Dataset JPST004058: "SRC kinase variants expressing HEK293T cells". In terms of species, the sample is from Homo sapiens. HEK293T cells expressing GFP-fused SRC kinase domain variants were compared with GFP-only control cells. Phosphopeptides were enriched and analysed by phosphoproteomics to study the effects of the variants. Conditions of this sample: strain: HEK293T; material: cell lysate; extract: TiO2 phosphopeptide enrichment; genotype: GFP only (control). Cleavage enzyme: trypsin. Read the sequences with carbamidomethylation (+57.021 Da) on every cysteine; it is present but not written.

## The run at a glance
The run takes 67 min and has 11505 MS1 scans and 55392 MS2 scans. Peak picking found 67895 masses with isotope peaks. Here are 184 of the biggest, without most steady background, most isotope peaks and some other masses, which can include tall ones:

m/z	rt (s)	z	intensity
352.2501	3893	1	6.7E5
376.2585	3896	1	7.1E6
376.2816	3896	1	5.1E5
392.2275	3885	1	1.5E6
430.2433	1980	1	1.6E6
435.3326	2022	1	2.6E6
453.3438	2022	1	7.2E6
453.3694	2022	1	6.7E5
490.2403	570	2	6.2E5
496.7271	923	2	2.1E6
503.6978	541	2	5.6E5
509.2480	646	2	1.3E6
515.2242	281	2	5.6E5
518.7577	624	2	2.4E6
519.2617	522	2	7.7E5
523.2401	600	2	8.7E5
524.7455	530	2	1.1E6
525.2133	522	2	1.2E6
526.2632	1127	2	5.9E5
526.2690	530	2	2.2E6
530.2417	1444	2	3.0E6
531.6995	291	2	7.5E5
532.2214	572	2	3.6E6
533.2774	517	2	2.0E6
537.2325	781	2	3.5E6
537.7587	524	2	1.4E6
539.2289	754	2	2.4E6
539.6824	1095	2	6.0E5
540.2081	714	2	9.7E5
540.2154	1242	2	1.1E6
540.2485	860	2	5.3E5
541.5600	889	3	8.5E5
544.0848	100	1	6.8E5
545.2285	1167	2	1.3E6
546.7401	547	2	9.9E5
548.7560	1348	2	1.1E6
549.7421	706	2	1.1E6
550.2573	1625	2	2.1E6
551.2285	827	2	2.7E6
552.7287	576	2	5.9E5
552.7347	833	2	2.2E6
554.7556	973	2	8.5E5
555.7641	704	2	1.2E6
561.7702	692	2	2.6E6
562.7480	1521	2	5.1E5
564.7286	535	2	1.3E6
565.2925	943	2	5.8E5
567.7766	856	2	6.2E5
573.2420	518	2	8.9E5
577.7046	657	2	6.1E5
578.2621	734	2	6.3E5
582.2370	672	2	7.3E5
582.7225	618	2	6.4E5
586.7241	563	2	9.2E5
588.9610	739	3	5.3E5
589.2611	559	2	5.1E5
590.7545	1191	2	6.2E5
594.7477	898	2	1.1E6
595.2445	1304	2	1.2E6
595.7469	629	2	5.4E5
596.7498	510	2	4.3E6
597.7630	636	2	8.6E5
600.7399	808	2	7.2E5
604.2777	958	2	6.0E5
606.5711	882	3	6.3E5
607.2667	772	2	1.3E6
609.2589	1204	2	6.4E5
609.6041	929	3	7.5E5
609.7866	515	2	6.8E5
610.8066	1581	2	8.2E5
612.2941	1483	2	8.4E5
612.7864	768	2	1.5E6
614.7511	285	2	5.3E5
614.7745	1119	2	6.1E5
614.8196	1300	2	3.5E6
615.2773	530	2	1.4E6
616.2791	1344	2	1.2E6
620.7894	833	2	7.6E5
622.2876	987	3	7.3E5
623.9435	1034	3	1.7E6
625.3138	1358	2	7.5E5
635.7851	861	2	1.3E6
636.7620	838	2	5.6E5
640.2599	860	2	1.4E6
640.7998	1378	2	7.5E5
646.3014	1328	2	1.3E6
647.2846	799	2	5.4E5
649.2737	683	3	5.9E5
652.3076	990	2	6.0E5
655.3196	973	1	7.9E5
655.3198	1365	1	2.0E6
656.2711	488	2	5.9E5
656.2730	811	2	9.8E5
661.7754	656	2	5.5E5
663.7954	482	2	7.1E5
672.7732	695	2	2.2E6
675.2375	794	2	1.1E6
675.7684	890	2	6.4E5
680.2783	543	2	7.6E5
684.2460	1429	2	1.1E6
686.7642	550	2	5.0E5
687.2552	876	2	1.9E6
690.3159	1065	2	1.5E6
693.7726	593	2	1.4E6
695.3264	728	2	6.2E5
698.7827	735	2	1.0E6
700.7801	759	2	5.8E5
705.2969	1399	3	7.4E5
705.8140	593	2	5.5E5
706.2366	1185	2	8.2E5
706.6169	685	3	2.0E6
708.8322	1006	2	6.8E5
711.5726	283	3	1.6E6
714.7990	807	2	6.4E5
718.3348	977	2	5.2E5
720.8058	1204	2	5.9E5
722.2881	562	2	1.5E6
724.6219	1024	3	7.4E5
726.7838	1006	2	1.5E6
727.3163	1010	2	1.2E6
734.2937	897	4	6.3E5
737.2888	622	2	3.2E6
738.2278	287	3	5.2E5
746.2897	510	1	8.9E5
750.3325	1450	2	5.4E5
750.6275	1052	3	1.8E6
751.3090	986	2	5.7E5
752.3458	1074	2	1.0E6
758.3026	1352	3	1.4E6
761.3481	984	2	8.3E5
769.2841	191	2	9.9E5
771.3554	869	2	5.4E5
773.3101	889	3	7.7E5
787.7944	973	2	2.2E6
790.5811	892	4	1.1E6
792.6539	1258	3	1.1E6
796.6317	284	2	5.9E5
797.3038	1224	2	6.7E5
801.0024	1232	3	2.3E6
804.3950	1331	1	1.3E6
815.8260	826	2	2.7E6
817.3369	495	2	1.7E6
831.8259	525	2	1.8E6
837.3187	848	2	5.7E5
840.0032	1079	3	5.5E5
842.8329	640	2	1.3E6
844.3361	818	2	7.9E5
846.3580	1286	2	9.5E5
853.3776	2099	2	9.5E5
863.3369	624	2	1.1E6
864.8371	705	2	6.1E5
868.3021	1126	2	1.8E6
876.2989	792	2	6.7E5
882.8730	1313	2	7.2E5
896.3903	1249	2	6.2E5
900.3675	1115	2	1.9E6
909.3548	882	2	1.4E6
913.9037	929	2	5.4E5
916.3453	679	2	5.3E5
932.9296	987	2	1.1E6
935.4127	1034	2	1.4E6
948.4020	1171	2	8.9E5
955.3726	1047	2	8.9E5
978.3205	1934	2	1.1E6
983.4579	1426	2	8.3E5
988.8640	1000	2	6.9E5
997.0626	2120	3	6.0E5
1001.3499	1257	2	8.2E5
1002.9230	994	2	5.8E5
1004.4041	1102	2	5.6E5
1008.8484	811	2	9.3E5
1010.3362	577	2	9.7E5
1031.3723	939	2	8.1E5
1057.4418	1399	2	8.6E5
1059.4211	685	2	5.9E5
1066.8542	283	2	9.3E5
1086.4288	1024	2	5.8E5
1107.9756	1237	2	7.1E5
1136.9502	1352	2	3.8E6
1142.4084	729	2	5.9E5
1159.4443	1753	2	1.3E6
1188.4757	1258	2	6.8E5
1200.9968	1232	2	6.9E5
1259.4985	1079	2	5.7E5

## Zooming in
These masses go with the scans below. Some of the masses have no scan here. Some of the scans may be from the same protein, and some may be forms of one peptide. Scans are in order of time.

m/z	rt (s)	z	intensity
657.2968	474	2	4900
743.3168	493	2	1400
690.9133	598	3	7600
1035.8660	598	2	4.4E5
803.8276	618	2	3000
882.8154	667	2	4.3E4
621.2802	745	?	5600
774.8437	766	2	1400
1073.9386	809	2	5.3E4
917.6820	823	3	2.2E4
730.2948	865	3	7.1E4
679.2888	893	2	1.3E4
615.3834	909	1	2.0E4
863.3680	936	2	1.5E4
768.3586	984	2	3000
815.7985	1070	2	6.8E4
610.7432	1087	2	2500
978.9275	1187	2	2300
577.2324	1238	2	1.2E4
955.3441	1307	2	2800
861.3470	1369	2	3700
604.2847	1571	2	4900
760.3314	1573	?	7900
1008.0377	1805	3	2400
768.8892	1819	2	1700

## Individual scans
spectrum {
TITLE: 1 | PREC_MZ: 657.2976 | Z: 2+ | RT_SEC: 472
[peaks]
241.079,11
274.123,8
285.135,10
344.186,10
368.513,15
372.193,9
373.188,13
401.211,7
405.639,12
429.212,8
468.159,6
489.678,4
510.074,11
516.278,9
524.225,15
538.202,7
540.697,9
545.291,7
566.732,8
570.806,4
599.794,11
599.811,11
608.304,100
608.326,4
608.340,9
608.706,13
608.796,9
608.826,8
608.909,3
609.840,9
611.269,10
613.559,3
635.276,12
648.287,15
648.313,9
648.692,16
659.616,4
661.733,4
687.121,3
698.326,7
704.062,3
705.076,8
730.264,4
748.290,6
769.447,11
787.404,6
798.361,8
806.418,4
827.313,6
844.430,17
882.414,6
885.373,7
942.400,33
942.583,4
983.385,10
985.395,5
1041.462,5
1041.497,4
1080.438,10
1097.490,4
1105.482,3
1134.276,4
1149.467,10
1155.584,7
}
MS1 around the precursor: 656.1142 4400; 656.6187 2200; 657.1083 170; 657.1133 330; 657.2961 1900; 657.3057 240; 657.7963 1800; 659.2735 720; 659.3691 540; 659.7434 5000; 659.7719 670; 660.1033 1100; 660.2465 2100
Best match: GTNVGSSGRS[Phospho]PSK (60%) or GTNVGSS[Phospho]GRSPSK (25%) or GTNVGS[Phospho]SGRSPSK (10%)
Source protein: Protein transport protein Sec61 subunit beta (SEC61B, P60468)
Labelled peaks (best match): 798.361: y7; 885.373: y8; 942.400: y9; 1041.462: y10; 372.193: b4; 429.212: b5; 983.385: b10; 1080.438: b11; 787.404: y8-H3PO4; 844.430: y9-H3PO4; 1149.467: b12-H2O; 401.211: a5; 608.304: parent-H3PO4^2; 648.287: parent-H2O^2; 468.159: internal-SGRS[Phospho]

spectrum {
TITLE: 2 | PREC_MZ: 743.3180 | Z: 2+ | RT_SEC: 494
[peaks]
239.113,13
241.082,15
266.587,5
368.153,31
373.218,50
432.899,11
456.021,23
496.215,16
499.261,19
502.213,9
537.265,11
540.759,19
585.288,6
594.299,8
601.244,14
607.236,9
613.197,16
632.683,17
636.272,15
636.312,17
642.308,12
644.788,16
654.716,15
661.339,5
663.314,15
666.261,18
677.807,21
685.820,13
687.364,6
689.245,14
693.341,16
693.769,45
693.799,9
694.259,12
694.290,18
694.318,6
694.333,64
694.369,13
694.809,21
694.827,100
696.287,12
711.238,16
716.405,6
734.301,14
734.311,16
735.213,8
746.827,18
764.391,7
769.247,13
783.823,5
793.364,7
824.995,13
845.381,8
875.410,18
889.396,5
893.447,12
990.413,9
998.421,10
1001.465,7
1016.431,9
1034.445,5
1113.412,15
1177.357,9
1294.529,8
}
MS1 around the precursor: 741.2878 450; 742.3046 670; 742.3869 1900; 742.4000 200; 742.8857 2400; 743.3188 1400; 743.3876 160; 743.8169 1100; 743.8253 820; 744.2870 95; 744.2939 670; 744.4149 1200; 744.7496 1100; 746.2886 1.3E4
Best match: [Gln->pyro-Glu]-QQQQQQHGS[Phospho]PTR (99%)
Source protein: Protein FAM117B (FAM117B, Q6P1L5)
Labelled peaks: 373.218: y3; 734.301: y6; 990.413: y8; 368.153: b3; 496.215: b4; 889.396: b7; 1113.412: b9; 499.261: y5-H3PO4; 636.312: y6-H3PO4; 764.391: y7-H3PO4; 607.236: b5-NH3; 694.333: parent-H3PO4^2; 734.311: parent-H2O^2

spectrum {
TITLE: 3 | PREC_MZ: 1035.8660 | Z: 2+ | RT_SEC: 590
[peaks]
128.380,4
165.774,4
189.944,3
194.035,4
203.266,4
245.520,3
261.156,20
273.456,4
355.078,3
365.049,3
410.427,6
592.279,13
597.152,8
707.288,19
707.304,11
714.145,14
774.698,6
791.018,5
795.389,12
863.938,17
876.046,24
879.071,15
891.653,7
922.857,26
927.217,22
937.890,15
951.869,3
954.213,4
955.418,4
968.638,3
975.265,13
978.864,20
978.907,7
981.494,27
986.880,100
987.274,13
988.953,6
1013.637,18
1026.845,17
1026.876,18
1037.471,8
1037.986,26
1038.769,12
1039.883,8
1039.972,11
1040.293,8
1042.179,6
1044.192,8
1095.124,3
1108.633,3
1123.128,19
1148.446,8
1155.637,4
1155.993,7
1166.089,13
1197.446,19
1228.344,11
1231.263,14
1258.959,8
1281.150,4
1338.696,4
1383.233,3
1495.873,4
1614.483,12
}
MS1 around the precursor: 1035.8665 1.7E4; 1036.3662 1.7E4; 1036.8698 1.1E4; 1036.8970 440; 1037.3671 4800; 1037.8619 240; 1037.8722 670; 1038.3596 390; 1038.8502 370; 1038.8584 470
Best match: RSDVQEES[Phospho]EGS[Phospho]DTDDNK (25%) or RS[Phospho]DVQEESEGS[Phospho]DTDDNK (10%) or RSDVQEES[Phospho]EGSDT[Phospho]DDNK (10%) or RSDVQEESEGS[Phospho]DT[Phospho]DDNK (5%) or other (50%)
Source protein: Tyrosine-protein kinase BAZ1B (BAZ1B, Q9UIG0), if the peptide is right
Labelled peaks (best match): 261.156: y2; 707.288: y6; 1197.446: b10; 986.880: parent-H3PO4^2; 1026.845: parent-H2O^2

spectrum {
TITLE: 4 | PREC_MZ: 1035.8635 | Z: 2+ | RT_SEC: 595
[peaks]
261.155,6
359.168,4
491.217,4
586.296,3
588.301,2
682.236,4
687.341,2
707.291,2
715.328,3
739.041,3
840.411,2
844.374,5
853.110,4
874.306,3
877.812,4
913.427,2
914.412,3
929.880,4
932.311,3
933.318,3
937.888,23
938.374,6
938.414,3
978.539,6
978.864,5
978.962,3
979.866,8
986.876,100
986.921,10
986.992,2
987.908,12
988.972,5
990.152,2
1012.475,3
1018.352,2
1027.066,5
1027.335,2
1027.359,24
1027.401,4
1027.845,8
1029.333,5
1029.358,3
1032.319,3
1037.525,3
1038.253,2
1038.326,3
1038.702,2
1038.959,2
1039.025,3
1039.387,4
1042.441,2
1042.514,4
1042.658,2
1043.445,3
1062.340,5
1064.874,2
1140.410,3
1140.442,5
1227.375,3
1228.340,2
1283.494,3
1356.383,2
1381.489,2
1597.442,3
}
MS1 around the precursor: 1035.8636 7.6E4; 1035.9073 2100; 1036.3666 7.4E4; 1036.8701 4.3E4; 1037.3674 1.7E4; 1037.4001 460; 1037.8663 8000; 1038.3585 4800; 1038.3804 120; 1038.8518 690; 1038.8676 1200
Best match: RSDVQEES[Phospho]EGS[Phospho]DTDDNK (95%)
Source protein: Tyrosine-protein kinase BAZ1B (BAZ1B, Q9UIG0)
Labelled peaks: 261.155: y2; 491.217: y4; 707.291: y6; 1356.383: y11; 359.168: b3; 586.296: b5; 715.328: b6; 844.374: b7; 1140.410: b9; 1042.441: b9-H3PO4; 1381.489: b12-H3PO4; 687.341: a6; 986.876: parent-H3PO4^2; 1027.359: parent-NH3^2

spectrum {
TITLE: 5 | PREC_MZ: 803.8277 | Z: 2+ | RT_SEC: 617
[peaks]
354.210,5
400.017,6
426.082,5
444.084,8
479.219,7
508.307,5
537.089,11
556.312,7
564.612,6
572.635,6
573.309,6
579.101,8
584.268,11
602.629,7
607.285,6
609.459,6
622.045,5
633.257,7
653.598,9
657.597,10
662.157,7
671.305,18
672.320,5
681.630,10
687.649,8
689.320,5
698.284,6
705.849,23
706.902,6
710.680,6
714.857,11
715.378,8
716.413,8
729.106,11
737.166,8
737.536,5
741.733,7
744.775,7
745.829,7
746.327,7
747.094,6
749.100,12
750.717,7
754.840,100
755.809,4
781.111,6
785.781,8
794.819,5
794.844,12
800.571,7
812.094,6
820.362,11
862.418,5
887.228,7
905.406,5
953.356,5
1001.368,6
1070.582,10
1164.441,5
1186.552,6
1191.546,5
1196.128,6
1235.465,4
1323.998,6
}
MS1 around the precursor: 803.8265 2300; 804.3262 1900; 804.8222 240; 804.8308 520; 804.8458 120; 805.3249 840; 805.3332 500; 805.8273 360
Best match: GRPS[Phospho]KT[Phospho]PS[Phospho]PSQPK (60%) or other (40%)
Source protein: Sister chromatid cohesion protein PDS5 homolog B (PDS5B, Q9NTI5), if the peptide is right
Labelled peaks: 556.312: y5; 820.362: y7; 1001.368: y8; 508.307: b5-H3PO4; 689.320: b6-H3PO4; 953.356: b8-H3PO4; 633.257: b11-H3PO4^2; 754.840: parent-H3PO4^2; 794.819: parent-H2O^2

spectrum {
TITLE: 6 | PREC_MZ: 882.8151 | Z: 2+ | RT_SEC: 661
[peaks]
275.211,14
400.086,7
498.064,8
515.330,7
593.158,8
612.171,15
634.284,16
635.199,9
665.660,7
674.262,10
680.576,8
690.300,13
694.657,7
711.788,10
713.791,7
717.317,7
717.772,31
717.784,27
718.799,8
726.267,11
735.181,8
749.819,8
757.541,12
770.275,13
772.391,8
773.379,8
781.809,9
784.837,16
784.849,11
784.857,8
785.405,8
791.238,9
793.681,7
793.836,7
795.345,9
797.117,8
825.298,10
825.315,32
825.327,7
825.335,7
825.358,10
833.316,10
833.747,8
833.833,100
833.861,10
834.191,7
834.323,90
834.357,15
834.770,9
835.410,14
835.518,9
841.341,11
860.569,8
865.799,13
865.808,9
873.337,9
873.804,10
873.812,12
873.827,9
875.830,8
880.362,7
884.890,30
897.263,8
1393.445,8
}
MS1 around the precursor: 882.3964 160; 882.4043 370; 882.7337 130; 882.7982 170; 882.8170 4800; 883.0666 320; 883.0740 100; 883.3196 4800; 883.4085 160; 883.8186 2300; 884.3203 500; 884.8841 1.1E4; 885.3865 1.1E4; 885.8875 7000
Best match: S[Phospho]YS[Phospho]PDGKES[Phospho]PSDKK (25%) or SY[Phospho]S[Phospho]PDGKES[Phospho]PSDKK (20%) or S[Phospho]YS[Phospho]PDGKESPS[Phospho]DKK (10%) or SY[Phospho]S[Phospho]PDGKESPS[Phospho]DKK (5%) or other (40%)
Source protein: Matrin-3 (MATR3, P43243), if the peptide is right
Labelled peaks (best match): 275.211: y2; 634.284: y11^2; 717.784: y12^2; 498.064: b3; 772.391: y7-H3PO4; 400.086: b3-H3PO4; 612.171: b5-H3PO4; 833.833: parent-H3PO4^2; 873.804: parent-H2O^2

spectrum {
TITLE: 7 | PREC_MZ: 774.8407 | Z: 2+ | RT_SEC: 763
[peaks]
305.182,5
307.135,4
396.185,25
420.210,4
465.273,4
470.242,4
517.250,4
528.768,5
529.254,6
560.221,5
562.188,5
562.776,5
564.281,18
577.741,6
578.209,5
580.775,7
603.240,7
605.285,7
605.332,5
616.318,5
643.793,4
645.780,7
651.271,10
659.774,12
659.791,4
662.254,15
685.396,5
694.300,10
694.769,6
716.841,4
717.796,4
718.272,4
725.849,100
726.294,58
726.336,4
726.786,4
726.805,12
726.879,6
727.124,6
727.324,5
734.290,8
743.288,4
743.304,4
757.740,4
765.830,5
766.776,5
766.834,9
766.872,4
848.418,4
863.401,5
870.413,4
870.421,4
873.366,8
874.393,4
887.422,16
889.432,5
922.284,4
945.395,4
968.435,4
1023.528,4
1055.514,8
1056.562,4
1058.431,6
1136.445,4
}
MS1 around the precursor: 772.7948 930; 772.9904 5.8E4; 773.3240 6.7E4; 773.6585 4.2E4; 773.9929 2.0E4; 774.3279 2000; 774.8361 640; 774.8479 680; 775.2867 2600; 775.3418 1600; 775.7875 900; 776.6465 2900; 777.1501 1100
Best match: PASAS[Phospho]PAPNANADGTK (85%) or other (15%)
Source protein: BCL-6 corepressor (BCOR, Q6W2J9)
Labelled peaks: 305.182: y3; 420.210: y4; 605.285: y6; 887.422: y9; 1055.514: y11; 662.254: b7; 1058.431: b11; 562.776: y12-H3PO4^2; 603.240: y12-NH3^2; 717.796: y15-NH3^2; 396.185: b5-H3PO4; 564.281: b7-H3PO4; 725.849: parent-H3PO4^2; 765.830: parent-H2O^2

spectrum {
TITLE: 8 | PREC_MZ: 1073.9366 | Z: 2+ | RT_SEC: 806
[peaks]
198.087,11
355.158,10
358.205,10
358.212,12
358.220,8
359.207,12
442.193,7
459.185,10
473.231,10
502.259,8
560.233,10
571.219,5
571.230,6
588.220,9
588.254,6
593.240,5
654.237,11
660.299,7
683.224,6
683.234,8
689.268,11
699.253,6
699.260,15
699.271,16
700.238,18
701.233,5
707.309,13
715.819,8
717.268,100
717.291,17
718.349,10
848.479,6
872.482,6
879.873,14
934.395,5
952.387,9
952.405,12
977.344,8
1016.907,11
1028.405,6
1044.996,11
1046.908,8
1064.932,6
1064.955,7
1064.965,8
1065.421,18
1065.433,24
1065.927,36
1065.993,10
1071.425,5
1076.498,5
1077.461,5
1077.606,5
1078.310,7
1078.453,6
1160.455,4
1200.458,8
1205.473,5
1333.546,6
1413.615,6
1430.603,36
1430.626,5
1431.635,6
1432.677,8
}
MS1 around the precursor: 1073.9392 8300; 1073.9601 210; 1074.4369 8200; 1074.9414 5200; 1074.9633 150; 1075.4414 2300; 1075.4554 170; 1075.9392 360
Best match: NEENTEPGAESSENADDPNK (99%)
Source protein: Matrin-3 (MATR3, P43243)
Labelled peaks: 358.205: y3; 473.231: y4; 588.254: y5; 1205.473: y11; 1333.546: y13; 1430.603: y14; 715.819: y14^2; 952.387: y18^2; 1016.907: y19^2; 588.220: b5; 717.268: b6; 1071.425: b10; 571.230: y5-NH3; 699.260: b6-H2O; 700.238: b6-NH3; 689.268: a6; 1064.932: parent-H2O^2; 1065.421: parent-NH3^2; 355.158: internal-EPGA; 442.193: internal-NTEP; 1065.927: parent-NH3^2 M+1

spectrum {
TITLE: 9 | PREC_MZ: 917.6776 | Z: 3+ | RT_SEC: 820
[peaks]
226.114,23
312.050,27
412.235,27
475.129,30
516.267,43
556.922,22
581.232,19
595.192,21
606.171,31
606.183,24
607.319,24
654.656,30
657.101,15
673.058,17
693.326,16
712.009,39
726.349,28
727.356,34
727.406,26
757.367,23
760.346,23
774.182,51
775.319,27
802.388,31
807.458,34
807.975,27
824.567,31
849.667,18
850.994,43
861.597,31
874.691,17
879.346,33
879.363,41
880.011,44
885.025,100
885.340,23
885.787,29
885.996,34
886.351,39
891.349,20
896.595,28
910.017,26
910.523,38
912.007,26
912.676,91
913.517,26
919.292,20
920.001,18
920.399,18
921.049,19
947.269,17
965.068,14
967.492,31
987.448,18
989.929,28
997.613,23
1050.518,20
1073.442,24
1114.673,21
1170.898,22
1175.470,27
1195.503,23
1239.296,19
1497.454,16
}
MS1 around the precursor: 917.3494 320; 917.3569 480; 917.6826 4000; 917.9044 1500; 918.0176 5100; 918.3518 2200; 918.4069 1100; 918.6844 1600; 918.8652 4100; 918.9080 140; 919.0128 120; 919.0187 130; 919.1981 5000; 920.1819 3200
Best match: SDGACDS[Phospho]PSSDKENSS[Phospho]QIAQDHQK (20%) or SDGACDS[Phospho]PSSDKENS[Phospho]SQIAQDHQK (10%) or SDGACDS[Phospho]PS[Phospho]SDKENSSQIAQDHQK (10%) or SDGACDS[Phospho]PSS[Phospho]DKENSSQIAQDHQK (5%) or other (55%)
Source protein: Tyrosine-protein kinase BAZ1B (BAZ1B, Q9UIG0), if the peptide is right
Labelled peaks (best match): 412.235: y3; 726.349: y6; 967.492: y8; 989.929: y17^2; 1073.442: y18^2; 606.183: b6; 885.025: parent-H3PO4^3; 912.007: parent-NH3^3

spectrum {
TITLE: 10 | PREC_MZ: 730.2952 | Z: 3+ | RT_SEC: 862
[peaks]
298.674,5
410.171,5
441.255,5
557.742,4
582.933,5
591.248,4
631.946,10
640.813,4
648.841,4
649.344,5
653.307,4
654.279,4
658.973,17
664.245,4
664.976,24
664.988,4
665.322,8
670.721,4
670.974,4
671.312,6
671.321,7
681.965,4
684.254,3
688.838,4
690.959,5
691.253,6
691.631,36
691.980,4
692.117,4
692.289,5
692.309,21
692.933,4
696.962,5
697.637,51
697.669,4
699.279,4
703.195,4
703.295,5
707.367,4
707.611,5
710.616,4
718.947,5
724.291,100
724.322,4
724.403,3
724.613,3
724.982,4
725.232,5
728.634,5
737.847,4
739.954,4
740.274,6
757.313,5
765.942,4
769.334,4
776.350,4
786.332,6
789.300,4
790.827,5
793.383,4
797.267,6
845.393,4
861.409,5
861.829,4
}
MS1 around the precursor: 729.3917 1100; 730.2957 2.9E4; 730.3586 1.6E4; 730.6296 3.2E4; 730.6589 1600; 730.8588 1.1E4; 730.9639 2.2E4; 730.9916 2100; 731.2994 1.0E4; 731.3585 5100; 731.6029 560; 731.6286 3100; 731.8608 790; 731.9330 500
Best match: EAAS[Phospho]S[Phospho]GDDSGRDREPPVQR (50%) or EAAS[Phospho]SGDDS[Phospho]GRDREPPVQR (5%) or other (45%)
Source protein: HIRA-interacting protein 3 (HIRIP3, Q9BW71), if the peptide is right
Labelled peaks (best match): 298.674: y5^2; 441.255: y7^2; 648.841: y11^2; 797.267: b14^2; 697.637: parent-H3PO4^3; 724.291: parent-H2O^3; 724.613: parent-NH3^3; 649.344: y11^2 M+1

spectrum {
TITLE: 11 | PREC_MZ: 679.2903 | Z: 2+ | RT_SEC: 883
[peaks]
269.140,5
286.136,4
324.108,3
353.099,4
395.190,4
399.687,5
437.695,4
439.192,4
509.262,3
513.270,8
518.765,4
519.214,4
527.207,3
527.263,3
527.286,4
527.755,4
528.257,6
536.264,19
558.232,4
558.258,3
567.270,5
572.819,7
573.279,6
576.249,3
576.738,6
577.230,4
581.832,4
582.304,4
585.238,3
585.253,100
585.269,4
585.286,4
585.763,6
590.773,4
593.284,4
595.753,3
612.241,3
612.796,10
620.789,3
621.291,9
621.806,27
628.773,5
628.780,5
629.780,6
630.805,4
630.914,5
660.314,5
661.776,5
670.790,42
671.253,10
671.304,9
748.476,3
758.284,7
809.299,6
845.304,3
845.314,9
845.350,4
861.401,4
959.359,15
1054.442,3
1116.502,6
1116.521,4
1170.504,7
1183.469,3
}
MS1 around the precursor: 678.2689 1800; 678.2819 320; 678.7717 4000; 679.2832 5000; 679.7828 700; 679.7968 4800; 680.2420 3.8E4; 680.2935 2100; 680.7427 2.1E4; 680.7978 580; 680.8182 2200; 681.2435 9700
Best match: TSPLNSSGSS[Phospho]QGR (80%) or TSPLNSSGS[Phospho]SQGR (20%)
Source protein: Poly(A) polymerase alpha (PAPOLA, P51003)
Labelled peaks (best match): 527.207: y4; 671.253: y6; 758.284: y7; 845.314: y8; 959.359: y9; 585.253: y11^2; 628.773: y12^2; 286.136: b3; 513.270: b5; 1183.469: b12; 573.279: y6-H3PO4; 660.314: y7-H3PO4; 1054.442: y10-H2O; 536.264: y11-H3PO4^2; 576.249: y11-H2O^2; 576.738: y11-NH3^2; 670.790: parent-NH3^2

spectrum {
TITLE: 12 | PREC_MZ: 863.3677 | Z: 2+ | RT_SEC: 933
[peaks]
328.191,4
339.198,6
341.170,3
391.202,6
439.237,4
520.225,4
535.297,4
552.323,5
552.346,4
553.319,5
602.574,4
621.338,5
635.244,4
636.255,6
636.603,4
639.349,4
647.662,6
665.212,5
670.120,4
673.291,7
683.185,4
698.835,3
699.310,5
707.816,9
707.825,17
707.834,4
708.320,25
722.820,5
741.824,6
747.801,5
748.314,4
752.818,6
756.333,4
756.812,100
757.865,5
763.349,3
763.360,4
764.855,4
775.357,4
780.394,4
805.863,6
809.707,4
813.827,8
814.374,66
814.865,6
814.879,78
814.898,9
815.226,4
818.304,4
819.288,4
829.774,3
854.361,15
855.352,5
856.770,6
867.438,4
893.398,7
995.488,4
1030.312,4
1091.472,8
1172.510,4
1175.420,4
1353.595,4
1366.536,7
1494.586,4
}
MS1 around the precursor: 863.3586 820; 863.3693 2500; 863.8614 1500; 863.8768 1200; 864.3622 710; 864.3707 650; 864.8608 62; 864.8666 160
Best match: VNPQIS[Phospho]DEKDEDEK (99%)
Source protein: DNA (cytosine-5)-methyltransferase 1 (DNMT1, P26358)
Labelled peaks: 520.225: y4; 635.244: y5; 763.349: y6; 756.812: y12^2; 813.827: y13^2; 439.237: b4; 552.323: b5; 1091.472: b9; 1494.586: y12-H2O; 707.816: y12-H3PO4^2; 747.801: y12-H2O^2; 764.855: y13-H3PO4^2; 535.297: b5-NH3; 621.338: b6-H3PO4; 814.374: parent-H3PO4^2; 854.361: parent-H2O^2; 814.879: parent-H3PO4^2 M+1

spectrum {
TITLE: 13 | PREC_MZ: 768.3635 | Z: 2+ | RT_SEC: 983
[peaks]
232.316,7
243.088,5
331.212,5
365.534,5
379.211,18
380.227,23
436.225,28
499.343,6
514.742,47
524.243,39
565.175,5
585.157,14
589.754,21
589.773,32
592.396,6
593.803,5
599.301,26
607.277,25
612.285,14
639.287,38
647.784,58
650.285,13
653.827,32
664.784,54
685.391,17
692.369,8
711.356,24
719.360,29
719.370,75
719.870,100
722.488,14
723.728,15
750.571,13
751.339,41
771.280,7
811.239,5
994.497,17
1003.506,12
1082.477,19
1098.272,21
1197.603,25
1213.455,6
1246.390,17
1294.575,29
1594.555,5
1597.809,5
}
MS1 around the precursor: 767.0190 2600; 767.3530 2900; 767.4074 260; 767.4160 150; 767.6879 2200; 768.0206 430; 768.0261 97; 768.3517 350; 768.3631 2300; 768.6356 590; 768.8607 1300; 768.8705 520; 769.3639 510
Best match: LQHGSTETASPS[Phospho]IK (45%) or LQHGSTETAS[Phospho]PSIK (25%) or LQHGSTET[Phospho]ASPSIK (10%) or other (20%)
Source protein: Neuron navigator 1 (NAV1, Q8NEY1)
Labelled peaks (best match): 524.243: y4; 1294.575: y12; 647.784: y12^2; 379.211: b3; 436.225: b4; 685.391: y7-H3PO4; 1082.477: y10-H2O; 639.287: y12-NH3^2; 607.277: b6-NH3; 589.773: b12-H3PO4^2; 719.370: parent-H3PO4^2; 719.870: parent-H3PO4^2 M+1

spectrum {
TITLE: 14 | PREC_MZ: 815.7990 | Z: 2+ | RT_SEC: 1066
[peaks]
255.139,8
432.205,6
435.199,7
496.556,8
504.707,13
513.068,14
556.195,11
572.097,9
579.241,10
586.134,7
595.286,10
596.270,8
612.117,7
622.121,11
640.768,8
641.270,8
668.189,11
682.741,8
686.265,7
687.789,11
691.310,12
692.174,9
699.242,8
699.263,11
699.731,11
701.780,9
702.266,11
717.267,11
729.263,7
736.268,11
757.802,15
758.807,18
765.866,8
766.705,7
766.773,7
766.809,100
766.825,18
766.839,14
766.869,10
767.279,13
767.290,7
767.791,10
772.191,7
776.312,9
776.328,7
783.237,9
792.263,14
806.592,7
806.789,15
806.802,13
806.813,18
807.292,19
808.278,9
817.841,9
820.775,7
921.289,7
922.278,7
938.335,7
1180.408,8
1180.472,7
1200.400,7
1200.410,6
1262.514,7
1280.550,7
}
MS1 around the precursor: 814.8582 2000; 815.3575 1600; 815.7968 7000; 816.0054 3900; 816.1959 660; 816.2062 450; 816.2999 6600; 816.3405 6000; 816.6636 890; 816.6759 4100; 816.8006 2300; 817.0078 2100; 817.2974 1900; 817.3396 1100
Best match: DHTVS[Phospho]GDEDYCPR (60%) or DHT[Phospho]VSGDEDYCPR (35%)
Source protein: Tyrosine-protein kinase BAZ1B (BAZ1B, Q9UIG0)
Labelled peaks (best match): 432.205: y3; 792.263: b7; 921.289: b8; 640.768: y11-H3PO4^2; 435.199: b4-H2O; 579.241: b6-H3PO4; 938.335: b9-H3PO4; 766.809: parent-H3PO4^2; 806.789: parent-H2O^2; 807.292: parent-NH3^2; 641.270: y11-H3PO4^2 M+1

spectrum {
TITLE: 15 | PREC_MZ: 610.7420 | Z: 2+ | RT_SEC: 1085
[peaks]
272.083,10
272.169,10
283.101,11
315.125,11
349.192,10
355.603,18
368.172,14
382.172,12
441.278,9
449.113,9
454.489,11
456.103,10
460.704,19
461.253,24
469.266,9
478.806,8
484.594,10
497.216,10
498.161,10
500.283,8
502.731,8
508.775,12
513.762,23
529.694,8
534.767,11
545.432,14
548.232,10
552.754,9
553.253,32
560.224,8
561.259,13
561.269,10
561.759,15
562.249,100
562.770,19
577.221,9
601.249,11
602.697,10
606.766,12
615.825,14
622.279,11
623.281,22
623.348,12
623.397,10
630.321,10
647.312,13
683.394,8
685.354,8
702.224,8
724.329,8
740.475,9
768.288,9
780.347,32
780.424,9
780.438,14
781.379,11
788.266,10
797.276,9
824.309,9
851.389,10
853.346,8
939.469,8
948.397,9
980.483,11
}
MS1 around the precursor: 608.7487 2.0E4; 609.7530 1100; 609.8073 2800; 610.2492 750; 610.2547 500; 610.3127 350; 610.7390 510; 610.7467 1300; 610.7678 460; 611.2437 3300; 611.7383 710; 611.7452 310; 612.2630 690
Best match: TTS[Phospho]AGTGGM[Oxidation]WR (55%) or TT[Phospho]SAGTGGM[Oxidation]WR (20%) or T[Phospho]TSAGTGGM[Oxidation]WR (15%)
Source protein: Protein transport protein Sec61 subunit beta (SEC61B, P60468)
Labelled peaks (best match): 622.279: y5; 780.347: y7; 851.389: y8; 560.224: y10^2; 498.161: b5; 548.232: y4-NH3; 460.704: y9-H3PO4^2; 948.397: b10-H3PO4; 561.759: parent-H3PO4^2

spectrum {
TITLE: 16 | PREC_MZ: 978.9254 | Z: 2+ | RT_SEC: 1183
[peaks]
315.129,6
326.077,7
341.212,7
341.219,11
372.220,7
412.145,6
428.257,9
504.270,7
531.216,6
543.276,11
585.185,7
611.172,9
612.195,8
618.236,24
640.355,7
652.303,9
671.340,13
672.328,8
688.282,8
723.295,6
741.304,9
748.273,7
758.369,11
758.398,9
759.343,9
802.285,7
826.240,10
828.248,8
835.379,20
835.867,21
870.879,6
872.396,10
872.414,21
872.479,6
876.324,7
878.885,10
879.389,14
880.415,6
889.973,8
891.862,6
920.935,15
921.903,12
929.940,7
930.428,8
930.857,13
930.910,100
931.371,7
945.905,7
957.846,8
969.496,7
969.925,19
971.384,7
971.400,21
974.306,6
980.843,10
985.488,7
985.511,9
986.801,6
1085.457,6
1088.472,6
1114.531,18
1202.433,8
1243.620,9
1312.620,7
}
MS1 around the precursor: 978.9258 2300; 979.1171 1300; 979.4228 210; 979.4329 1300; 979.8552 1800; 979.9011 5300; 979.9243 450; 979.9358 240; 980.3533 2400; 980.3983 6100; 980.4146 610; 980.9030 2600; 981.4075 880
Best match: AESPESSAIESTQST[Phospho]PQK (30%) or AESPESSAIES[Phospho]TQSTPQK (20%) or AESPESSAIEST[Phospho]QSTPQK (20%) or AESPESSAIESTQS[Phospho]TPQK (15%)
Source protein: Sister chromatid cohesion protein PDS5 homolog B (PDS5B, Q9NTI5)
Labelled peaks (best match): 372.220: y3; 1085.457: y9; 835.379: y15^2; 878.885: y16^2; 688.282: b7; 872.396: b9; 1088.472: b11; 741.304: b8-H2O; 929.940: parent-H3PO4^2; 969.925: parent-H2O^2; 879.389: y16^2 M+1

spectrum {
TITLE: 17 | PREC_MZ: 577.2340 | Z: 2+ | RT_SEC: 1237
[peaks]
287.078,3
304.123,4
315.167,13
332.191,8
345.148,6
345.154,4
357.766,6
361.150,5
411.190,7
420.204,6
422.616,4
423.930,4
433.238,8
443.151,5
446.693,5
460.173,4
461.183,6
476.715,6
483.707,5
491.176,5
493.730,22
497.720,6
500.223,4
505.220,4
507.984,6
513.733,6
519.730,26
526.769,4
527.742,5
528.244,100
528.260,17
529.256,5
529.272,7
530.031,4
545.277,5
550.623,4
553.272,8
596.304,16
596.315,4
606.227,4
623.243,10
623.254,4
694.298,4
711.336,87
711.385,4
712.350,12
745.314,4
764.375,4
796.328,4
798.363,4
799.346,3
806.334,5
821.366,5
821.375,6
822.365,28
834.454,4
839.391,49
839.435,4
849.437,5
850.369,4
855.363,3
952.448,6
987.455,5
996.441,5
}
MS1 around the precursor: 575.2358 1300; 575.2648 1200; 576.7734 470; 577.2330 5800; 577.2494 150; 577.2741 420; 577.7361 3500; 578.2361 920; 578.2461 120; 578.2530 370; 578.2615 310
Best match: S[Phospho]FQDYTGQK (99%)
Source protein: Zinc finger CCHC domain-containing protein 17 (ZCCHC17, Q9NP64)
Labelled peaks: 332.191: y3; 433.238: y4; 596.304: y5; 711.336: y6; 839.391: y7; 420.204: y7^2; 493.730: y8^2; 315.167: y3-NH3; 694.298: y6-NH3; 821.375: y7-H2O; 822.365: y7-NH3; 411.190: y7-H2O^2; 345.154: b3-H3PO4; 623.243: b5-H3PO4; 287.078: a2; 528.244: parent-H3PO4^2

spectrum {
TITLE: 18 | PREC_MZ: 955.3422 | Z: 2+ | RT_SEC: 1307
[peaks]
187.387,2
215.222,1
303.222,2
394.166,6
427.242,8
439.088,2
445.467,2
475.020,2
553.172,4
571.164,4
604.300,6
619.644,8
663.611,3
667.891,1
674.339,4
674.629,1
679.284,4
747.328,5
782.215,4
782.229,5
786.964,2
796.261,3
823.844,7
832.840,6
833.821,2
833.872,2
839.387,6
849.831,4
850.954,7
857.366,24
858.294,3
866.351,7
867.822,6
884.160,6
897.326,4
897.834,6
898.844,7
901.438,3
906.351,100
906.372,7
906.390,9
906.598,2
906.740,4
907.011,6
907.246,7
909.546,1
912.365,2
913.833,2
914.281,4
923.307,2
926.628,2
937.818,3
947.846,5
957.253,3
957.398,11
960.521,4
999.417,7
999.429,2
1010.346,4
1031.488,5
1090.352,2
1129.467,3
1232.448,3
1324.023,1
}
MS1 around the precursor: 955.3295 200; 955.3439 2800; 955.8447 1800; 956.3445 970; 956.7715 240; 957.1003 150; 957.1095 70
Best match: [Acetyl]-S[Phospho]DNDDIEVES[Phospho]DADKR (90%)
Source protein: Isoform 2 of Protein max (MAX, P61244-2)
Labelled peaks: 604.300: y5; 999.417: y8; 439.088: b3; 782.229: b6; 1010.346: b8; 901.438: y8-H3PO4; 571.164: b5-H3PO4; 912.365: b8-H3PO4; 906.351: parent-H3PO4^2

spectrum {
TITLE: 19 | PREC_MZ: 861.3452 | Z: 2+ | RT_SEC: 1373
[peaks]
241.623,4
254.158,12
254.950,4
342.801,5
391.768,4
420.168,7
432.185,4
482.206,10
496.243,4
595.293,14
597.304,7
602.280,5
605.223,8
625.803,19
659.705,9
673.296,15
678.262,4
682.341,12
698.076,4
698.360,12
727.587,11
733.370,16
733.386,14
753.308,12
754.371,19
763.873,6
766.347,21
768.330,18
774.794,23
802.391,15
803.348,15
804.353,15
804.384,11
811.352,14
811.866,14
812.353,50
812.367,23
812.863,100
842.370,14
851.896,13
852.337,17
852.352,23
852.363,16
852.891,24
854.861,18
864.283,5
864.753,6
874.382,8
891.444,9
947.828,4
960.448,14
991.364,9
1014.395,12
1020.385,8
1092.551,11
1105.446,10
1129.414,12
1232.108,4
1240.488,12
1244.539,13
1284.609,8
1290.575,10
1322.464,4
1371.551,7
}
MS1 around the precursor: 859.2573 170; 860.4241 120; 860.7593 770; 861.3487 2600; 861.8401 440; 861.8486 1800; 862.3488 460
Best match: RPEPSSDY[Phospho]DLS[Phospho]PAK (55%) or other (45%)
Source protein: BCL-6 corepressor (BCOR, Q6W2J9), if the peptide is right
Labelled peaks: 482.206: y4; 595.293: y5; 254.158: b2; 1240.488: b10; 1322.464: y11-NH3; 774.794: y13-NH3^2; 812.353: parent-H3PO4^2; 852.337: parent-H2O^2

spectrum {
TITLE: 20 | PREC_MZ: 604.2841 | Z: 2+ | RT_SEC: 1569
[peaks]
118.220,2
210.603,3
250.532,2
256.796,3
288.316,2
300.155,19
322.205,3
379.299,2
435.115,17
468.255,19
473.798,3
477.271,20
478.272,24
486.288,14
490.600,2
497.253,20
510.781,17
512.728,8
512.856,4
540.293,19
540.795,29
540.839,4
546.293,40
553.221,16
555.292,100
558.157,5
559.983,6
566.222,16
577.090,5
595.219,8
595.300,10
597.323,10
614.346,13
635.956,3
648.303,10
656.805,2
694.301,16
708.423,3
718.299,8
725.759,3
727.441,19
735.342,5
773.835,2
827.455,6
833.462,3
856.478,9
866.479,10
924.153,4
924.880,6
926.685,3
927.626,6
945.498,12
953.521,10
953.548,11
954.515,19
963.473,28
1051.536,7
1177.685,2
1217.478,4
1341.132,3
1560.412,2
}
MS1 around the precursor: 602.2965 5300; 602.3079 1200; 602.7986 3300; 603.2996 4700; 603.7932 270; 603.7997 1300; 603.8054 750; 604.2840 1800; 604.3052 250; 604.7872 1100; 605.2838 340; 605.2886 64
Best match: SS[Phospho]PEIQEPIK (60%) or S[Phospho]SPEIQEPIK (40%)
Source protein: RAB11-binding protein RELCH (RELCH, Q9P260)
Labelled peaks (best match): 486.288: y4; 614.346: y5; 727.441: y6; 856.478: y7; 953.521: y8; 477.271: y8^2; 597.323: y5-NH3; 468.255: y8-H2O^2; 963.473: b9-H3PO4; 555.292: parent-H3PO4^2

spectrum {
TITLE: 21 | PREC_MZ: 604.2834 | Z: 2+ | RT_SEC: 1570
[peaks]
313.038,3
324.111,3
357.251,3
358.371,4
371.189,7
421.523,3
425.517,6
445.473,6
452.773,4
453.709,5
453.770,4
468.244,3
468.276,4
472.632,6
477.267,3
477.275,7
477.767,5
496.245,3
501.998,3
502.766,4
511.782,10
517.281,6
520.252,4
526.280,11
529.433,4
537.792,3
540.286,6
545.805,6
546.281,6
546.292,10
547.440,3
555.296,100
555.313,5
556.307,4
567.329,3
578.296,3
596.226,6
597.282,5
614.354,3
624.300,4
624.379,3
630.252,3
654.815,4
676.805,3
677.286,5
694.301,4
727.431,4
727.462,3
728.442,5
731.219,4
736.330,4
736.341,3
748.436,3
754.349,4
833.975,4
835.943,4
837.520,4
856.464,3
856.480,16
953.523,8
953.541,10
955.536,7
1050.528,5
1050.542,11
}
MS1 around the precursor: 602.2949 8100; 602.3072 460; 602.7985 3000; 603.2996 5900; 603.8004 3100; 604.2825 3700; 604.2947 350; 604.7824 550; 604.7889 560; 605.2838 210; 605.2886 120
Best match: SS[Phospho]PEIQEPIK (80%) or S[Phospho]SPEIQEPIK (15%)
Source protein: RAB11-binding protein RELCH (RELCH, Q9P260)
Labelled peaks (best match): 357.251: y3; 614.354: y5; 727.431: y6; 856.480: y7; 953.523: y8; 477.267: y8^2; 468.276: y4-H2O; 511.782: y9-H3PO4^2; 496.245: b5-H3PO4; 624.300: b6-H3PO4; 555.296: parent-H3PO4^2; 371.189: internal-EIQ; 468.244: internal-PEIQ

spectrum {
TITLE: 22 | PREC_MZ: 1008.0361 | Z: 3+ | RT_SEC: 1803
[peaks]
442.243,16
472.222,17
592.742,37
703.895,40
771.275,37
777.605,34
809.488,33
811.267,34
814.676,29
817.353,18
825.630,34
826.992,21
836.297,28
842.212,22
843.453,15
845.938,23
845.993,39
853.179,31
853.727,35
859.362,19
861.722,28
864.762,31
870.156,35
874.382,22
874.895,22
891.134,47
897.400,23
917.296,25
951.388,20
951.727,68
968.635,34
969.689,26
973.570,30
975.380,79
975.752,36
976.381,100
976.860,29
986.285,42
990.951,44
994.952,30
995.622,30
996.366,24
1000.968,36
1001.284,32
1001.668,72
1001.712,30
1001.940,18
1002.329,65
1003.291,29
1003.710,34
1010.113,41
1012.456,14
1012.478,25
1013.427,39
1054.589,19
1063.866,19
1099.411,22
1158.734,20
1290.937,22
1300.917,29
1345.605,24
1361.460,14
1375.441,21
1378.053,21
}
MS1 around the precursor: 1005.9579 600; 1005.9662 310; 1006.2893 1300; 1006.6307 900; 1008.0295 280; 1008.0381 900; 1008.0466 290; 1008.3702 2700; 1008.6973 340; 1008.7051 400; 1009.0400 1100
Best match: no confident match

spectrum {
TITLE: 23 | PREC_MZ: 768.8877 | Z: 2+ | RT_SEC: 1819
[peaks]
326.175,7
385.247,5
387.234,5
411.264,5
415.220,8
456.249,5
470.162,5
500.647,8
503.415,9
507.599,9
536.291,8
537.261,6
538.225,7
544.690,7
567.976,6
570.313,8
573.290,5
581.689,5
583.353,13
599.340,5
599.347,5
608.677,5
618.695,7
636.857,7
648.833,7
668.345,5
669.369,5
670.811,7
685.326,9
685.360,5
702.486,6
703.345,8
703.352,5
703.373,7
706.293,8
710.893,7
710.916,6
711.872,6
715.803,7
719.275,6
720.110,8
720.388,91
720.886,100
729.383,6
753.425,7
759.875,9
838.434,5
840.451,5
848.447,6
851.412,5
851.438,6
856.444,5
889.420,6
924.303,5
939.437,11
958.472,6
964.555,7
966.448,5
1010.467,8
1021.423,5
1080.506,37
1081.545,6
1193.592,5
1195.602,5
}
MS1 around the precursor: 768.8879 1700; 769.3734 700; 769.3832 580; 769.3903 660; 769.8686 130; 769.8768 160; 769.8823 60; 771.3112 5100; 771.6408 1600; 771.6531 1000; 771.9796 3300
Best match: IETIAASS[Phospho]TPTPIR (40%) or IETIAASST[Phospho]PTPIR (40%) or IETIAAS[Phospho]STPTPIR (10%)
Source protein: Arf-GAP with GTPase, ANK repeat and PH domain-containing protein 3 (AGAP3, Q96P47)
Labelled peaks (best match): 583.353: y5; 851.412: y7; 1080.506: y10; 1193.592: y11; 599.340: b6; 753.425: y7-H3PO4; 840.451: y8-H3PO4; 456.249: y9-H3PO4^2; 703.345: y13-H2O^2; 326.175: b3-H2O; 856.444: b9-H3PO4; 759.875: parent-H2O^2

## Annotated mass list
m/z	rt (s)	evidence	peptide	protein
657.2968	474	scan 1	GTNVGSSGRS[Phospho]PSK (site uncertain)	SEC61B
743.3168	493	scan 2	[Gln->pyro-Glu]-QQQQQQHGS[Phospho]PTR	FAM117B
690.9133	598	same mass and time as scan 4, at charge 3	RSDVQEES[Phospho]EGS[Phospho]DTDDNK	BAZ1B
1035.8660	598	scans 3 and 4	RSDVQEES[Phospho]EGS[Phospho]DTDDNK	BAZ1B
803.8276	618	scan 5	GRPS[Phospho]KT[Phospho]PS[Phospho]PSQPK (uncertain)	PDS5B, if the peptide is right
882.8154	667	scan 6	S[Phospho]YS[Phospho]PDGKES[Phospho]PSDKK (only a guess)	MATR3, if the peptide is right
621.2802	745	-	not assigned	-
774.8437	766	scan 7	PASAS[Phospho]PAPNANADGTK	BCOR
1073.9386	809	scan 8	NEENTEPGAESSENADDPNK	MATR3
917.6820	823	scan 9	SDGACDS[Phospho]PSSDKENSS[Phospho]QIAQDHQK (only a guess)	BAZ1B, if the peptide is right
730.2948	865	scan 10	EAAS[Phospho]S[Phospho]GDDSGRDREPPVQR (only a guess)	HIRIP3, if the peptide is right
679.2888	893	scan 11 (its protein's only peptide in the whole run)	TSPLNSSGSS[Phospho]QGR (site uncertain)	PAPOLA (rests on one peptide)
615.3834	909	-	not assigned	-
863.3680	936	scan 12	VNPQIS[Phospho]DEKDEDEK	DNMT1
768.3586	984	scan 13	LQHGSTETASPS[Phospho]IK (site uncertain)	NAV1
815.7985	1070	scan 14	DHTVS[Phospho]GDEDYCPR (site uncertain)	BAZ1B
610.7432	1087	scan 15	TTS[Phospho]AGTGGM[Oxidation]WR (site uncertain)	SEC61B
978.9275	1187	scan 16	AESPESSAIESTQST[Phospho]PQK (site uncertain)	PDS5B
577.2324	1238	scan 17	S[Phospho]FQDYTGQK	ZCCHC17
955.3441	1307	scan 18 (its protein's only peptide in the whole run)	[Acetyl]-S[Phospho]DNDDIEVES[Phospho]DADKR	MAX (rests on one peptide)
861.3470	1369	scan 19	RPEPSSDY[Phospho]DLS[Phospho]PAK (uncertain)	BCOR, if the peptide is right
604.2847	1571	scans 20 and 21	SS[Phospho]PEIQEPIK (site uncertain)	RELCH
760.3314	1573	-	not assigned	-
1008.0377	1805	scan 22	not assigned	-
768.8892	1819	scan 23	IETIAASS[Phospho]TPTPIR (site uncertain)	AGAP3

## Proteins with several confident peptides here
- Scans 1 and 15: 2 peptides of Protein transport protein Sec61 subunit beta (SEC61B, P60468). These scans cover residues 8-20 and 47-57 of its 96 residues.
- Scans 4 and 14: 2 peptides of Tyrosine-protein kinase BAZ1B (BAZ1B, Q9UIG0). These scans cover residues 698-714 and 943-955 of its 1483 residues. Scans 3 and 9 may belong here too.